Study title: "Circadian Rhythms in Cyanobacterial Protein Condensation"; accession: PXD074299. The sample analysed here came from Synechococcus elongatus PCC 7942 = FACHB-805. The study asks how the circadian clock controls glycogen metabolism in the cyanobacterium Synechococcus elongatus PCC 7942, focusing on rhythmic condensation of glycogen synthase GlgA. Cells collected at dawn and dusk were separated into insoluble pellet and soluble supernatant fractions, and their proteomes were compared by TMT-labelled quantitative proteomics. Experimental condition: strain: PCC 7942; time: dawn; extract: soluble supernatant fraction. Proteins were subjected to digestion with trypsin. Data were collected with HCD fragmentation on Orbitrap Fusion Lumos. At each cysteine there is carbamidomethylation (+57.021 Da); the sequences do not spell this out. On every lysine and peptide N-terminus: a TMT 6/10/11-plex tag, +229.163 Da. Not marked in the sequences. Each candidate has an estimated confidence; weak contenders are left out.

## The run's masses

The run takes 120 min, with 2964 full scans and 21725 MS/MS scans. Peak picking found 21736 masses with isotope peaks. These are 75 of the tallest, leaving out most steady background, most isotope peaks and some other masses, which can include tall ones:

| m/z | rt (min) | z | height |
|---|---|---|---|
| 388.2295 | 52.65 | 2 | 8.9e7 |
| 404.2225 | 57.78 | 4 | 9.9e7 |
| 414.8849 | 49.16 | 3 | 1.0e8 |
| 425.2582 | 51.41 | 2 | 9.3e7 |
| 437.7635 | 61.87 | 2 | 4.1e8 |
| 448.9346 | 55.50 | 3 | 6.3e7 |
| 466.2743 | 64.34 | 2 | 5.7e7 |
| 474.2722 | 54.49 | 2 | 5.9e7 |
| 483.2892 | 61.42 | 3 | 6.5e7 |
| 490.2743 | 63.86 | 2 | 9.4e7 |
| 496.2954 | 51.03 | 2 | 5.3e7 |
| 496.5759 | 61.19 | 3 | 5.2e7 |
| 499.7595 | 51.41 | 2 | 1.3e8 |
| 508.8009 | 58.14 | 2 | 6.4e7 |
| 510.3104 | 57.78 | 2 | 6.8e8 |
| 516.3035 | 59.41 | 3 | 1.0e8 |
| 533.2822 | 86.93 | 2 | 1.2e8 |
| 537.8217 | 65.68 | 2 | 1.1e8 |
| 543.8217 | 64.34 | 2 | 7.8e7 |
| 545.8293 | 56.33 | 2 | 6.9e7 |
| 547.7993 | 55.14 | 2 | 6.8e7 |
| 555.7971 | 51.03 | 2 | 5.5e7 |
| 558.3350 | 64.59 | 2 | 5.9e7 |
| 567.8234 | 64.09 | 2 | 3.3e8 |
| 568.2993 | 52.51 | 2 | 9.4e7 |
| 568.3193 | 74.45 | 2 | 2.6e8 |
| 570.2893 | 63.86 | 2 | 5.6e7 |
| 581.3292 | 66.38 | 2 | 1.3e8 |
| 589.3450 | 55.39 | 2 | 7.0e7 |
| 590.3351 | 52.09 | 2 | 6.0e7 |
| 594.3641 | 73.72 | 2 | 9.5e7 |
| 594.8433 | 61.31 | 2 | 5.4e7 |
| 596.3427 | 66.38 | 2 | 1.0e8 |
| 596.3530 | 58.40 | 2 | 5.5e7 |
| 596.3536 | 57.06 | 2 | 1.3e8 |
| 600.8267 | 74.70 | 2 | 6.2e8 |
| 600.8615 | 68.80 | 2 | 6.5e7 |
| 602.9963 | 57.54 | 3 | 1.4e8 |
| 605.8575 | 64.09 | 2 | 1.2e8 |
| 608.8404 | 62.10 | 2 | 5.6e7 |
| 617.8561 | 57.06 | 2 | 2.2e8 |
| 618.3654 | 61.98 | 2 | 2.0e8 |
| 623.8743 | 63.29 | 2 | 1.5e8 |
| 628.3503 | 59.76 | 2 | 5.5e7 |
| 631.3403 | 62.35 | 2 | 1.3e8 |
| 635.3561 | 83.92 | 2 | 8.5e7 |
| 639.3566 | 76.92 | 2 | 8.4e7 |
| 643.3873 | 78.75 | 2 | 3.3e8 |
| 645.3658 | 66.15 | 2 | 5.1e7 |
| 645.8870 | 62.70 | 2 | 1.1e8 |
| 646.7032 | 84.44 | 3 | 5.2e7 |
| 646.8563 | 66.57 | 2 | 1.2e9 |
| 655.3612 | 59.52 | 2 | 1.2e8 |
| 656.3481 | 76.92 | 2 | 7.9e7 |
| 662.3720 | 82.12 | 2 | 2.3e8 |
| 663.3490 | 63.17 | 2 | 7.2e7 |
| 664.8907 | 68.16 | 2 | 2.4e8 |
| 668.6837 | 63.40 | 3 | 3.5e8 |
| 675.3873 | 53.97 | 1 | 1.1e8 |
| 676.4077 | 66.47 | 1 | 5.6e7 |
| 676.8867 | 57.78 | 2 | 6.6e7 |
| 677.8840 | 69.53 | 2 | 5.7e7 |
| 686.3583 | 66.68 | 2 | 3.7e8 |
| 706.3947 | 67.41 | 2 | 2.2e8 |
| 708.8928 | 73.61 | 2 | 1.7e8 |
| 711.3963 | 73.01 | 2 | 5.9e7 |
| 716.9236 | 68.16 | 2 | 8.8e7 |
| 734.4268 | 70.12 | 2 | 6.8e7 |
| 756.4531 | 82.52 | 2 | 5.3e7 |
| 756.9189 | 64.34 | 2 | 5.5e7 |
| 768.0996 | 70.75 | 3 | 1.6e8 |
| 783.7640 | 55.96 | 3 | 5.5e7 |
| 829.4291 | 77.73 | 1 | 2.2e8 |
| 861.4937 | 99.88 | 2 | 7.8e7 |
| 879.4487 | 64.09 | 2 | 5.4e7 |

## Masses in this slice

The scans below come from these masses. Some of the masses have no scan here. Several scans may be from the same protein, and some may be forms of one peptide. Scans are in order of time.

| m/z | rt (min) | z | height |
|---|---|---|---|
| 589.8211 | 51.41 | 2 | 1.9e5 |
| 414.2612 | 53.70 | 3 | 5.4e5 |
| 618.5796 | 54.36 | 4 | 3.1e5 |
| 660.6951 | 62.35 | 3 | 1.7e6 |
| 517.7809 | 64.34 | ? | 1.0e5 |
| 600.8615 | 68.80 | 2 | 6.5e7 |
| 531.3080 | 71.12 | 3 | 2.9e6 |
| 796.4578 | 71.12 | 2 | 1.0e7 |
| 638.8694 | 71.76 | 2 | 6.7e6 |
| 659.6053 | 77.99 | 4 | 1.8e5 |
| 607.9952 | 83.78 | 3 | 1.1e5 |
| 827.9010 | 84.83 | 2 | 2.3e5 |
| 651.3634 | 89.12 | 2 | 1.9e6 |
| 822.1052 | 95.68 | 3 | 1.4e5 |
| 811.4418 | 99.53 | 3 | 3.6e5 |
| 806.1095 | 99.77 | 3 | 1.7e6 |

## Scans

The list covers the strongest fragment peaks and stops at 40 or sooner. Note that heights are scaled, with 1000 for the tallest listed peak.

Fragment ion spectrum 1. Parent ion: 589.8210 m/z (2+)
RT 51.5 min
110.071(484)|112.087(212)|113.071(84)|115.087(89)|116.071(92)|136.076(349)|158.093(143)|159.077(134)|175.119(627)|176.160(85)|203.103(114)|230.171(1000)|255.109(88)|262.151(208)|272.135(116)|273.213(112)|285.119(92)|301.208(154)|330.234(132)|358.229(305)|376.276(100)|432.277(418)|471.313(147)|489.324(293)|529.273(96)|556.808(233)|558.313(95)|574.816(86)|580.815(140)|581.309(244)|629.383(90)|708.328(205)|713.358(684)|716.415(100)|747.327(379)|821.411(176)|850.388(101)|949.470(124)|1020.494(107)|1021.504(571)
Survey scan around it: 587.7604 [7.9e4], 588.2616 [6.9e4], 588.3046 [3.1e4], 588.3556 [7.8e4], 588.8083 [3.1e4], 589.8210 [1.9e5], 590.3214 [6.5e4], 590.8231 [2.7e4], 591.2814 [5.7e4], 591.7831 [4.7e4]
Assignment: QISASSSNR
Probability correct: 99%
Close rivals: -
Annotated peaks:
175.119: y1
708.328: y7
821.411: y8
358.229: b1
471.313: b2
629.383: b4
716.415: b5
158.093: y1-NH3
272.135: y2-NH3
330.234: a1
580.815: prec-H2O(2+)
581.309: prec-NH3(2+)
112.087: Imm-R-NH3
230.171: tag ion

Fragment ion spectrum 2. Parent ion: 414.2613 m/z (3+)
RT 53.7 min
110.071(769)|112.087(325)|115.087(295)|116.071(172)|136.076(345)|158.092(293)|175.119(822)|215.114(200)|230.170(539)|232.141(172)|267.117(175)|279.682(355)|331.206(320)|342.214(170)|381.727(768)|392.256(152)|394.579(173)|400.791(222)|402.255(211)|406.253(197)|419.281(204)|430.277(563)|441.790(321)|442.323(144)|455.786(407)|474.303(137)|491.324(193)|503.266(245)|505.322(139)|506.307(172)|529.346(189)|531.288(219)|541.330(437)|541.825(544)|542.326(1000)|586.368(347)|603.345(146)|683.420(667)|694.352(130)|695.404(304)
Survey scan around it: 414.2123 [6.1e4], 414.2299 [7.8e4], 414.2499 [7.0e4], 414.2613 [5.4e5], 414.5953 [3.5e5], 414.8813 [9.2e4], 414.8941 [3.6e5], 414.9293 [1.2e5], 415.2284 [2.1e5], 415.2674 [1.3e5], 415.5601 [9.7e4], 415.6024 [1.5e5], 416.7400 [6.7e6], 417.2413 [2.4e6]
Assignment: TARPGVVVGR
Probability correct: 99%
Close rivals: -
Annotated peaks:
175.119: y1
232.141: y2
430.277: y4
529.346: y5
586.368: y6
683.420: y7
342.214: y7(2+)
402.255: b2
279.682: b3(2+)
406.253: b6(2+)
455.786: b7(2+)
505.322: b8(2+)
158.092: y1-NH3
215.114: y2-NH3
541.330: b3-NH3
695.404: b5-NH3
112.087: Imm-R-NH3
230.170: tag ion

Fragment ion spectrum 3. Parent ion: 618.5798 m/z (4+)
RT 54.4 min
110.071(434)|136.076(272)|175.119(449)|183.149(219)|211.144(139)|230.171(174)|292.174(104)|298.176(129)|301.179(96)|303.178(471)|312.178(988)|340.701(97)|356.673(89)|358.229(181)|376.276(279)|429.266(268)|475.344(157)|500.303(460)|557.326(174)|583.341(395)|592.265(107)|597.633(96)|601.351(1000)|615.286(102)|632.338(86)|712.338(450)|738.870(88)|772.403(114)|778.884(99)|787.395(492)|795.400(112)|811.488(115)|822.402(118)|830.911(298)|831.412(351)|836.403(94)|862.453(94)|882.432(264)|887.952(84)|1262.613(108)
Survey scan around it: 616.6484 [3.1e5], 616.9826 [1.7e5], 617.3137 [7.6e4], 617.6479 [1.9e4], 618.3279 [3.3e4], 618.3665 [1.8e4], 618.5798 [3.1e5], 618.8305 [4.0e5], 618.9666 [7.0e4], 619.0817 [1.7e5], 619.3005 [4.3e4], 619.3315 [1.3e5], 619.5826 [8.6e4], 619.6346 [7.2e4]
Assignment: QAATPLSPGQRPTPQPSTDHR
Probability correct: 99%
Close rivals: -
Annotated peaks:
175.119: y1
312.178: y2
615.286: y5
712.338: y6
356.673: y6(2+)
738.870: y13(2+)
787.395: y14(2+)
830.911: y15(2+)
358.229: b1
429.266: b2
500.303: b3
601.351: b4
811.488: b6
778.884: y14-NH3(2+)
583.341: b4-H2O
183.149: int PL-CO
211.144: int PL
298.176: int PLS
110.071: Imm-H
230.171: tag ion
831.412: y15(2+)+i

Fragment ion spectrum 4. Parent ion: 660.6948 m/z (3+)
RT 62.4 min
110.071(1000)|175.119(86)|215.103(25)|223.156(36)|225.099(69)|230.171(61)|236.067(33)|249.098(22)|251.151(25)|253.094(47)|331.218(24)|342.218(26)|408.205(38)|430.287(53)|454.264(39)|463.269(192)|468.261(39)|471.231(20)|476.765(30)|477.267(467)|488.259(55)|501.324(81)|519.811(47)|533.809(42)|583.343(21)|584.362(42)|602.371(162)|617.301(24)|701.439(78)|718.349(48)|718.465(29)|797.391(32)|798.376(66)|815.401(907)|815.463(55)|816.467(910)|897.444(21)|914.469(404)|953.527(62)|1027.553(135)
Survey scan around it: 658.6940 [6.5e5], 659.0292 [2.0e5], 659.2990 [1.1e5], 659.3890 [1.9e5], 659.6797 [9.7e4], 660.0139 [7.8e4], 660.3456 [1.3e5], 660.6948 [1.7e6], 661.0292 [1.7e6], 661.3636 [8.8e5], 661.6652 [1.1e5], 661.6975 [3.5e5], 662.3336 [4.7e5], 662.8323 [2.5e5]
Assignment: TVATVDHIVPTENQAR
Probability correct: 99%
Close rivals: -
Annotated peaks:
175.119: y1
488.259: y4
617.301: y5
718.349: y6
815.401: y7
408.205: y7(2+)
914.469: y8
1027.553: y9
331.218: b1
430.287: b2
501.324: b3
602.371: b4
701.439: b5
816.467: b6
953.527: b7
477.267: b7(2+)
533.809: b8(2+)
583.343: b9(2+)
471.231: y4-NH3
797.391: y7-H2O
798.376: y7-NH3
897.444: y8-NH3
584.362: b4-H2O
468.261: b7-H2O(2+)
215.103: int VD
223.156: int HI-CO
225.099: int DH-CO
251.151: int HI
253.094: int DH
110.071: Imm-H
230.171: tag ion

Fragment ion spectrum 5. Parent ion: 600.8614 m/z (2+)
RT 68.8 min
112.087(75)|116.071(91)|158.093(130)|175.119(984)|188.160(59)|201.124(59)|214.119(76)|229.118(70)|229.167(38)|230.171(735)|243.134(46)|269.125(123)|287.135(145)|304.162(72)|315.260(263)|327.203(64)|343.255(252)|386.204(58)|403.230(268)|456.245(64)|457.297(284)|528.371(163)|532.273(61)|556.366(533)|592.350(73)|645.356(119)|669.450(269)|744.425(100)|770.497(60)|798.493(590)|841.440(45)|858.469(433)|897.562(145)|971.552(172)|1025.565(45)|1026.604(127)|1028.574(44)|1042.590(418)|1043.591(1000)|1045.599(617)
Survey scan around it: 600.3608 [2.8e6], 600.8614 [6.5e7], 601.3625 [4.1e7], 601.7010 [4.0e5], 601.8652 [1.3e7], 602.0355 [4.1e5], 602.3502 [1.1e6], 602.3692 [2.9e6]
Assignment: INVIEVER
Probability correct: 99%
Close rivals: -
Annotated peaks:
175.119: y1
304.162: y2
403.230: y3
532.273: y4
645.356: y5
744.425: y6
858.469: y7
343.255: b1
457.297: b2
556.366: b3
669.450: b4
798.493: b5
897.562: b6
1026.604: b7
158.093: y1-NH3
287.135: y2-NH3
386.204: y3-NH3
841.440: y7-NH3
315.260: a1
528.371: a3
770.497: a5
592.350: prec-NH3(2+)
201.124: int EV-CO
214.119: int NV
229.118: int EV
243.134: int IE
327.203: int NVI
456.245: int NVIE
112.087: Imm-R-NH3
230.171: tag ion

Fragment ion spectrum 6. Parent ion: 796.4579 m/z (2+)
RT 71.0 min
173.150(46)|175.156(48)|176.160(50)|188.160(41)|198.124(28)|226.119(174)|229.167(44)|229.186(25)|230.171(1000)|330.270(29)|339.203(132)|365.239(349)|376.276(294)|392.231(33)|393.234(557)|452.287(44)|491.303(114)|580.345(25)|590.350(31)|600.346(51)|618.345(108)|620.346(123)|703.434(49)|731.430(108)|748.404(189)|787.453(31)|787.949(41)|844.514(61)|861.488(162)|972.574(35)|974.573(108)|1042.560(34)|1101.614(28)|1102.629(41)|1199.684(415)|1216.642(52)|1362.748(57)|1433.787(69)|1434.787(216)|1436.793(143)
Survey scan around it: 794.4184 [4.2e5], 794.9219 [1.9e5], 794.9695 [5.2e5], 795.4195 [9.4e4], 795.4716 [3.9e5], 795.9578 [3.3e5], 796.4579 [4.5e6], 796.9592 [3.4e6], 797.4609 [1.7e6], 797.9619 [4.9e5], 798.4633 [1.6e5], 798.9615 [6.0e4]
Assignment: YPQLLQEDK
Probability correct: 99%
Close rivals: -
Annotated peaks:
376.276: y1
491.303: y2
620.346: y3
748.404: y4
861.488: y5
974.573: y6
1102.629: y7
1199.684: y8
600.346: y8(2+)
393.234: b1
618.345: b3
731.430: b4
844.514: b5
972.574: b6
1101.614: b7
1216.642: b8
365.239: a1
590.350: a3
703.434: a4
787.453: prec-H2O(2+)
787.949: prec-NH3(2+)
198.124: int PQ-CO
226.119: int PQ
339.203: int PQL
452.287: int PQLL
580.345: int PQLLQ
230.171: tag ion

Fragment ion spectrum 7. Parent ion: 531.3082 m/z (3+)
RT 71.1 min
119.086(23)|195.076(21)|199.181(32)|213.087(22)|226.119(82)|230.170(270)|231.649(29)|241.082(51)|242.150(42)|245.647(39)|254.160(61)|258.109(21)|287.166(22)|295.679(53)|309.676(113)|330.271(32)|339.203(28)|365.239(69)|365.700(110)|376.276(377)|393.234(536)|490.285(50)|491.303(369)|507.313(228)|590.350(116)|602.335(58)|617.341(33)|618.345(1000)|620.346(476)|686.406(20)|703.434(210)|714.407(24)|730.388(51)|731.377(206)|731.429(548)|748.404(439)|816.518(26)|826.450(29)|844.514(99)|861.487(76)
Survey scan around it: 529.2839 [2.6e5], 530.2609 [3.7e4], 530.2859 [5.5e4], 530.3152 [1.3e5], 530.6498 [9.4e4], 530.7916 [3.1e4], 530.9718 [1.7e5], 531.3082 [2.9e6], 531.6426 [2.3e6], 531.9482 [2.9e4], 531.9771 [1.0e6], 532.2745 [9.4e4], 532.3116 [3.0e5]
The same neutral mass as scan 6, in a different charge state and at about the same time. Shared peaks include that scan's b3, b4, b5, y1, y2, y3, y4 and y5.
Assignment: YPQLLQEDK
Probability correct: 99%
Close rivals: -
Annotated peaks:
376.276: y1
491.303: y2
620.346: y3
748.404: y4
861.487: y5
393.234: b1
490.285: b2
618.345: b3
731.429: b4
844.514: b5
602.335: y3-H2O
730.388: y4-H2O
731.377: y4-NH3
365.700: y4-H2O(2+)
714.407: b4-NH3
365.239: a1
590.350: a3
703.434: a4
816.518: a5
226.119: int PQ
242.150: int QL
258.109: int QE
339.203: int PQL
230.170: tag ion

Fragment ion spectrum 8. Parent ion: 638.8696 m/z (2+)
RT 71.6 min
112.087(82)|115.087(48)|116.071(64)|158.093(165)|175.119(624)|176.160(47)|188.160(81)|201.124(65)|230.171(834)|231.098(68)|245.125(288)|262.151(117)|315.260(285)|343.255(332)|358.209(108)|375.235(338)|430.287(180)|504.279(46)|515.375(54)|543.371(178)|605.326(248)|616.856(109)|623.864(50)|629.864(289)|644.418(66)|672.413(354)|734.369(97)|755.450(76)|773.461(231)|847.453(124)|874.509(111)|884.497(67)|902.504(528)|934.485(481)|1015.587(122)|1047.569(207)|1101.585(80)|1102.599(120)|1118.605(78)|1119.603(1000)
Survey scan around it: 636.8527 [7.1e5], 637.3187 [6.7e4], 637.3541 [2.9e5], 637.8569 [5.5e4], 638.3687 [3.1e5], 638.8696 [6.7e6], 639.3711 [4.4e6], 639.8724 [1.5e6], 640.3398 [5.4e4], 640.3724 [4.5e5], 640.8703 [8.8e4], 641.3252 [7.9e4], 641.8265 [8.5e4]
Assignment: LSLETELSR
Probability correct: 99%
Close rivals: -
Annotated peaks:
175.119: y1
262.151: y2
375.235: y3
504.279: y4
605.326: y5
734.369: y6
847.453: y7
934.485: y8
343.255: b1
430.287: b2
543.371: b3
672.413: b4
773.461: b5
902.504: b6
1015.587: b7
158.093: y1-NH3
245.125: y2-NH3
358.209: y3-NH3
755.450: b5-H2O
884.497: b6-H2O
315.260: a1
515.375: a3
644.418: a4
874.509: a6
629.864: prec-H2O(2+)
201.124: int SL
231.098: int ET
112.087: Imm-R-NH3
230.171: tag ion

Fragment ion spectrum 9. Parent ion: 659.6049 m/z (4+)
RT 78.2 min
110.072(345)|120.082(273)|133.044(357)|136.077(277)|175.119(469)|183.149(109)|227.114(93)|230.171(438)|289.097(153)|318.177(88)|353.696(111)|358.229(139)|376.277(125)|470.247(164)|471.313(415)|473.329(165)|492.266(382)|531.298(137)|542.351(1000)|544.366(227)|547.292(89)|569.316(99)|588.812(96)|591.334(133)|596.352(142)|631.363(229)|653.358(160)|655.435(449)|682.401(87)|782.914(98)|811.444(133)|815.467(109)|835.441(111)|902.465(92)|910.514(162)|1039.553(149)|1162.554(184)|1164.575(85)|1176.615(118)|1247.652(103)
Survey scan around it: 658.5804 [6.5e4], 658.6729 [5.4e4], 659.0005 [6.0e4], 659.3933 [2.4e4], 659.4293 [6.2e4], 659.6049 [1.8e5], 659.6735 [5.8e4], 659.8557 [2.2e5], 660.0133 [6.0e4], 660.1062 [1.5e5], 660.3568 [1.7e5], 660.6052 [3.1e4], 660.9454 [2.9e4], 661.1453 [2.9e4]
Assignment: GAIAICQQFGIAHEVEIVSAHR
Probability correct: 99%
Close rivals: -
Annotated peaks:
175.119: y1
470.247: y4
569.316: y5
682.401: y6
811.444: y7
910.514: y8
1039.553: y9
1176.615: y10
588.812: y10(2+)
1247.652: y11
782.914: y14(2+)
358.229: b2
471.313: b3
542.351: b4
655.435: b5
815.467: b6
227.114: y4-NH3(2+)
902.465: y16-NH3(2+)
289.097: int CQ
318.177: int FGI
110.072: Imm-H
120.082: Imm-F
133.044: Imm-C(cam)
230.171: tag ion

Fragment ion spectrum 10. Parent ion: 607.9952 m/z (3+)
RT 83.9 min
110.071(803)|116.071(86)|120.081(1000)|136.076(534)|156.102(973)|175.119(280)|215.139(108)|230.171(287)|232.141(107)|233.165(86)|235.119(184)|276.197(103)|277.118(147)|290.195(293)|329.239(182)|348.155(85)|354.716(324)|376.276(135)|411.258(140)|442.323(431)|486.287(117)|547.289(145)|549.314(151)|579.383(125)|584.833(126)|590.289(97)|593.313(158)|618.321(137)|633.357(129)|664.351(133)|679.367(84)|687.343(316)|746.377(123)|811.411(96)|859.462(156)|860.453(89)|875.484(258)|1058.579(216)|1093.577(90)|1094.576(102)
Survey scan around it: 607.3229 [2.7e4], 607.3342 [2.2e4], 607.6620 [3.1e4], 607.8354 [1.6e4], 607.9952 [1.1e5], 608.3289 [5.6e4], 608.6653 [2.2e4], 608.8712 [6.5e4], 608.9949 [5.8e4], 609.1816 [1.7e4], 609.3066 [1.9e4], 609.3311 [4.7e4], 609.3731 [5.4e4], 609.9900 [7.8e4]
Assignment: QQFLELFPQAESR
Probability correct: 90%
Close rivals: -
Annotated peaks:
175.119: y1
590.289: y5
687.343: y6
486.287: b2
633.357: b3
875.484: b5
120.081: Imm-F
230.171: tag ion
Likely co-fragmented peptide: VLHELFEAYPHLQAVSEGR (4+), giving y2 232.141, b2 442.323, y5 547.289, b3 579.383, y6 618.321, y7 746.377, y8 859.462, y10 1093.577

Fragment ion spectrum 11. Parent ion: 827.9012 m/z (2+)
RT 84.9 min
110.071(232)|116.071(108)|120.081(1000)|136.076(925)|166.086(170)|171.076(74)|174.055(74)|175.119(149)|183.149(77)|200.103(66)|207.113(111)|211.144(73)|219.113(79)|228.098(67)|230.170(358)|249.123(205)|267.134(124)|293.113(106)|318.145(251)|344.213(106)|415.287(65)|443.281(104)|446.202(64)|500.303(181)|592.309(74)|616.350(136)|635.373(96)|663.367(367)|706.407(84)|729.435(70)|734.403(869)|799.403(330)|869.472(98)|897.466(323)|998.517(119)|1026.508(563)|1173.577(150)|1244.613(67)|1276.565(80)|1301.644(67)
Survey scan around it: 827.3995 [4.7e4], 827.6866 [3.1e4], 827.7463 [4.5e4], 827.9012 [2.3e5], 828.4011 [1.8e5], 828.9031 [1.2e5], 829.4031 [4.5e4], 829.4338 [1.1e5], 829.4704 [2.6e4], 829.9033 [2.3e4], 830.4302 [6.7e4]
Assignment: GGVGYAYEFAGSTF
Probability correct: 99%
Close rivals: -
Annotated peaks:
166.086: y1
267.134: y2
344.213: b2
443.281: b3
500.303: b4
663.367: b5
734.403: b6
897.466: b7
1026.508: b8
1173.577: b9
1244.613: b10
1301.644: b11
249.123: y2-H2O
415.287: a3
635.373: a5
706.407: a6
869.472: a7
998.517: a8
219.113: int FA
293.113: int YE
120.081: Imm-F
136.076: Imm-Y
230.170: tag ion

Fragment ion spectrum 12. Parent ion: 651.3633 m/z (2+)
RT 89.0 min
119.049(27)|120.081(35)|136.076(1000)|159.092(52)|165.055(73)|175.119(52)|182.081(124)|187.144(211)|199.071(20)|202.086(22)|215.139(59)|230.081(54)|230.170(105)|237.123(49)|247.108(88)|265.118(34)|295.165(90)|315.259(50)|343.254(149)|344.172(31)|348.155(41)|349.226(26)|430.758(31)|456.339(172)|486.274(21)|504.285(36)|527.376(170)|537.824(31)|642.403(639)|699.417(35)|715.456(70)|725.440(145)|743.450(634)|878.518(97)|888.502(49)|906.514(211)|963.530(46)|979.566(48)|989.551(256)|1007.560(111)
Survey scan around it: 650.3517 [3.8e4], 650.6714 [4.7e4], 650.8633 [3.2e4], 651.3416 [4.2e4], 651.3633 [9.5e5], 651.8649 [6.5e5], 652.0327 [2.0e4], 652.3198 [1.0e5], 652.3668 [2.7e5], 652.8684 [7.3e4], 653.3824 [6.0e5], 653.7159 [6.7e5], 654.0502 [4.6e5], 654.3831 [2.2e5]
Assignment: LLADTYTLY
Probability correct: 99%
Close rivals: -
Annotated peaks:
182.081: y1
295.165: y2
343.254: b1
456.339: b2
527.376: b3
642.403: b4
743.450: b5
906.514: b6
1007.560: b7
725.440: b5-H2O
888.502: b6-H2O
989.551: b7-H2O
315.259: a1
715.456: a5
878.518: a6
979.566: a7
187.144: int TL-CO
215.139: int TL
237.123: int TY-CO
247.108: int TY-H2O
265.118: int TY
136.076: Imm-Y
230.170: tag ion

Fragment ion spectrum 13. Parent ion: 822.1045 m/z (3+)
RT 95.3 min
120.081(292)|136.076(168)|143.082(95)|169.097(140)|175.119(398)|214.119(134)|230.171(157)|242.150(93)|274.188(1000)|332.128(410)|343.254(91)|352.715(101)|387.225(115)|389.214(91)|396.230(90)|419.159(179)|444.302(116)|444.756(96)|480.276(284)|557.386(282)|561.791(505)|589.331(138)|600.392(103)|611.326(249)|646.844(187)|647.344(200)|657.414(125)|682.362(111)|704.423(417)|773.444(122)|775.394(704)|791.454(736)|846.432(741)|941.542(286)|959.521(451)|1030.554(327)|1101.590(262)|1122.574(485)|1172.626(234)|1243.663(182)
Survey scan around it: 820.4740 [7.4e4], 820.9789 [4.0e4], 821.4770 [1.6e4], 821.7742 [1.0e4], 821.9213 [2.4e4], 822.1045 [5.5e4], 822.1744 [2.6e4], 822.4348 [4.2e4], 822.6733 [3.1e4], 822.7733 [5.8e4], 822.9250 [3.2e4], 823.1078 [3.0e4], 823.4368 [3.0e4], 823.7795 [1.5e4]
Assignment: TLLM[Oxidation]SPAM[Dioxidation]VAAAAIAGEVTDVR
Probability correct: 85%
Close rivals: -
Annotated peaks:
175.119: y1
274.188: y2
389.214: y3
589.331: y5
775.394: y7
846.432: y8
1030.554: y10
1101.590: y11
1172.626: y12
1243.663: y13
444.302: b2
557.386: b3
704.423: b4
791.454: b5
1122.574: b8
773.444: b5-H2O
941.542: b7-H2O
143.082: int AA
169.097: int PA
214.119: int AAA
242.150: int VAA
332.128: int M[Oxidation]SP
419.159: int SPAM[Dioxidation]
230.171: tag ion

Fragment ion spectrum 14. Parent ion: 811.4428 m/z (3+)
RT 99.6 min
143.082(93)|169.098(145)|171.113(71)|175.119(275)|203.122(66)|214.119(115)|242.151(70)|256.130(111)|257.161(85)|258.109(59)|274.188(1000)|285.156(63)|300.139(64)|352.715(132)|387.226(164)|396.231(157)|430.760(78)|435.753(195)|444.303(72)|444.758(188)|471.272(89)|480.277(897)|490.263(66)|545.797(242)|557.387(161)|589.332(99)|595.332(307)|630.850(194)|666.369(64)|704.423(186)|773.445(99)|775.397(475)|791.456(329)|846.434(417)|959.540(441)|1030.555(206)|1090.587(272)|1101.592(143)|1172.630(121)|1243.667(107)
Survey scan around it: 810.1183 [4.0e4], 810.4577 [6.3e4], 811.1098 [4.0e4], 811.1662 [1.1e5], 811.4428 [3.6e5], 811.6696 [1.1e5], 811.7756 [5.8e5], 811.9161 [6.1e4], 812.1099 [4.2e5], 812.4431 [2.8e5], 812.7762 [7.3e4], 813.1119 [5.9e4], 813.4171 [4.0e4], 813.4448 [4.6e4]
Against scan 13, the neutral mass is about 31.99 Da lighter. The peaks in common include scan 13's y2, y5, y7, y8, y10, y11, y12 and y13. Moved by the same mass: scan 13's b8 to 1090.587.
Assignment: TLLM[Oxidation]SPAMVAAAAIAGEVTDVR
Probability correct: 99%
Close rivals: -
Annotated peaks:
175.119: y1
274.188: y2
490.263: y4
589.332: y5
775.397: y7
846.434: y8
1030.555: y10
1101.592: y11
1172.630: y12
1243.667: y13
444.303: b2
557.387: b3
704.423: b4
791.456: b5
959.540: b7
1090.587: b8
257.161: y2-NH3
773.445: b5-H2O
143.082: int AA
169.098: int PA
171.113: int VA
214.119: int AAA
242.151: int VAA
256.130: int SPA
258.109: int AGE
285.156: int AAAA
300.139: int PAM

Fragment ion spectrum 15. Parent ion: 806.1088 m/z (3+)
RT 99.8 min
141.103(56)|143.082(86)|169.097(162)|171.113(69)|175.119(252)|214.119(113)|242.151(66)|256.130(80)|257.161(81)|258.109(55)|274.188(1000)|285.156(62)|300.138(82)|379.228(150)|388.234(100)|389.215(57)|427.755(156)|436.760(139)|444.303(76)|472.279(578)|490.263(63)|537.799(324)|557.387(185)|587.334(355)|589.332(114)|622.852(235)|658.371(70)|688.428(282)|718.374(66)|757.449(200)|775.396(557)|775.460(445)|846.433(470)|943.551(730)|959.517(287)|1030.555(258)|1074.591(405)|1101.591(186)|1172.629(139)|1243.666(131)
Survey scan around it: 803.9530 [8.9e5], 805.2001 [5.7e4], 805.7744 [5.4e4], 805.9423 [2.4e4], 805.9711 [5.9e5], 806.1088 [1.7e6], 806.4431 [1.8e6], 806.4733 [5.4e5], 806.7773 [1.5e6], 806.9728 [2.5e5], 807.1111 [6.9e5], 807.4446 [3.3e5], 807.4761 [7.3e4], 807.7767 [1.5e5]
Against scan 14, this peptide measures about 16.00 Da lighter. The peaks in common include that scan's y4, y5, y7, y8, y10, y11, y12 and y13. Moved by the same mass: that scan's b4 to 688.428, b5 to 775.460, b7 to 943.551, b8 to 1074.591.
Assignment: TLLMSPAMVAAAAIAGEVTDVR
Probability correct: 99%
Close rivals: -
Annotated peaks:
175.119: y1
274.188: y2
389.215: y3
490.263: y4
589.332: y5
718.374: y6
775.396: y7
846.433: y8
959.517: y9
1030.555: y10
1101.591: y11
1172.629: y12
1243.666: y13
444.303: b2
557.387: b3
688.428: b4
775.460: b5
943.551: b7
1074.591: b8
257.161: y2-NH3
757.449: b5-H2O
141.103: int PA-CO
143.082: int AA
169.097: int PA
171.113: int VA
214.119: int AAA
242.151: int VAA
256.130: int SPA
258.109: int AGE
285.156: int AAAA
300.138: int PAM

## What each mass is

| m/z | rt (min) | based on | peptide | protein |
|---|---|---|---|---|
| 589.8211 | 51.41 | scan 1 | QISASSSNR | leuC |
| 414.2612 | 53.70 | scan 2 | TARPGVVVGR | rpsC |
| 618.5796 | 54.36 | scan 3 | QAATPLSPGQRPTPQPSTDHR | Uncharacterized protein (Q31QQ6) |
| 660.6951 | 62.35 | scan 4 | TVATVDHIVPTENQAR | leuC |
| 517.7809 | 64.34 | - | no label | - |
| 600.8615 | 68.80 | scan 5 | INVIEVER | rpsC |
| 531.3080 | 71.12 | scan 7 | YPQLLQEDK | rpsC |
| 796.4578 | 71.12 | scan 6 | YPQLLQEDK | rpsC |
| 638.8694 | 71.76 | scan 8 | LSLETELSR | Uncharacterized protein (Q31QQ6) |
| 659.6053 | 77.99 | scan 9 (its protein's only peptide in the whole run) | GAIAICQQFGIAHEVEIVSAHR | pur6 (rests on one peptide) |
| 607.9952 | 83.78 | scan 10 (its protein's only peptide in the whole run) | QQFLELFPQAESR | Probable mannosyltransferase (Q31M02) (rests on one peptide) |
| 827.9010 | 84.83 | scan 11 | GGVGYAYEFAGSTF | leuC |
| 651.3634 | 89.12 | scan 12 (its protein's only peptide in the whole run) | LLADTYTLY | DNA-binding ferritin-like protein (Oxidative damage protectant)-like (Q31S28) (rests on one peptide) |
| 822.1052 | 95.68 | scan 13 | TLLM[Oxidation]SPAM[Dioxidation]VAAAAIAGEVTDVR | leuC |
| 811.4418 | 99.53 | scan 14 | TLLM[Oxidation]SPAMVAAAAIAGEVTDVR | leuC |
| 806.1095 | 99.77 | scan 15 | TLLMSPAMVAAAAIAGEVTDVR | leuC |

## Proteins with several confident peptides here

- Scans 1, 4, 11, 13, 14 and 15: 4 peptides of 3-isopropylmalate dehydratase large subunit (leuC, Q31LZ1). These scans cover residues 58-73, 196-209, 422-430 and 443-464 of its 468 residues.
- Scans 2, 5, 6 and 7: 3 peptides of Small ribosomal subunit protein uS3 (rpsC, Q31L13). These scans cover residues 29-37, 70-79 and 104-111 of its 244 residues.
- Scans 3 and 8: 2 peptides of Uncharacterized protein (Synpcc7942_0581, Q31QQ6). These scans cover residues 38-58 and 94-102 of its 115 residues.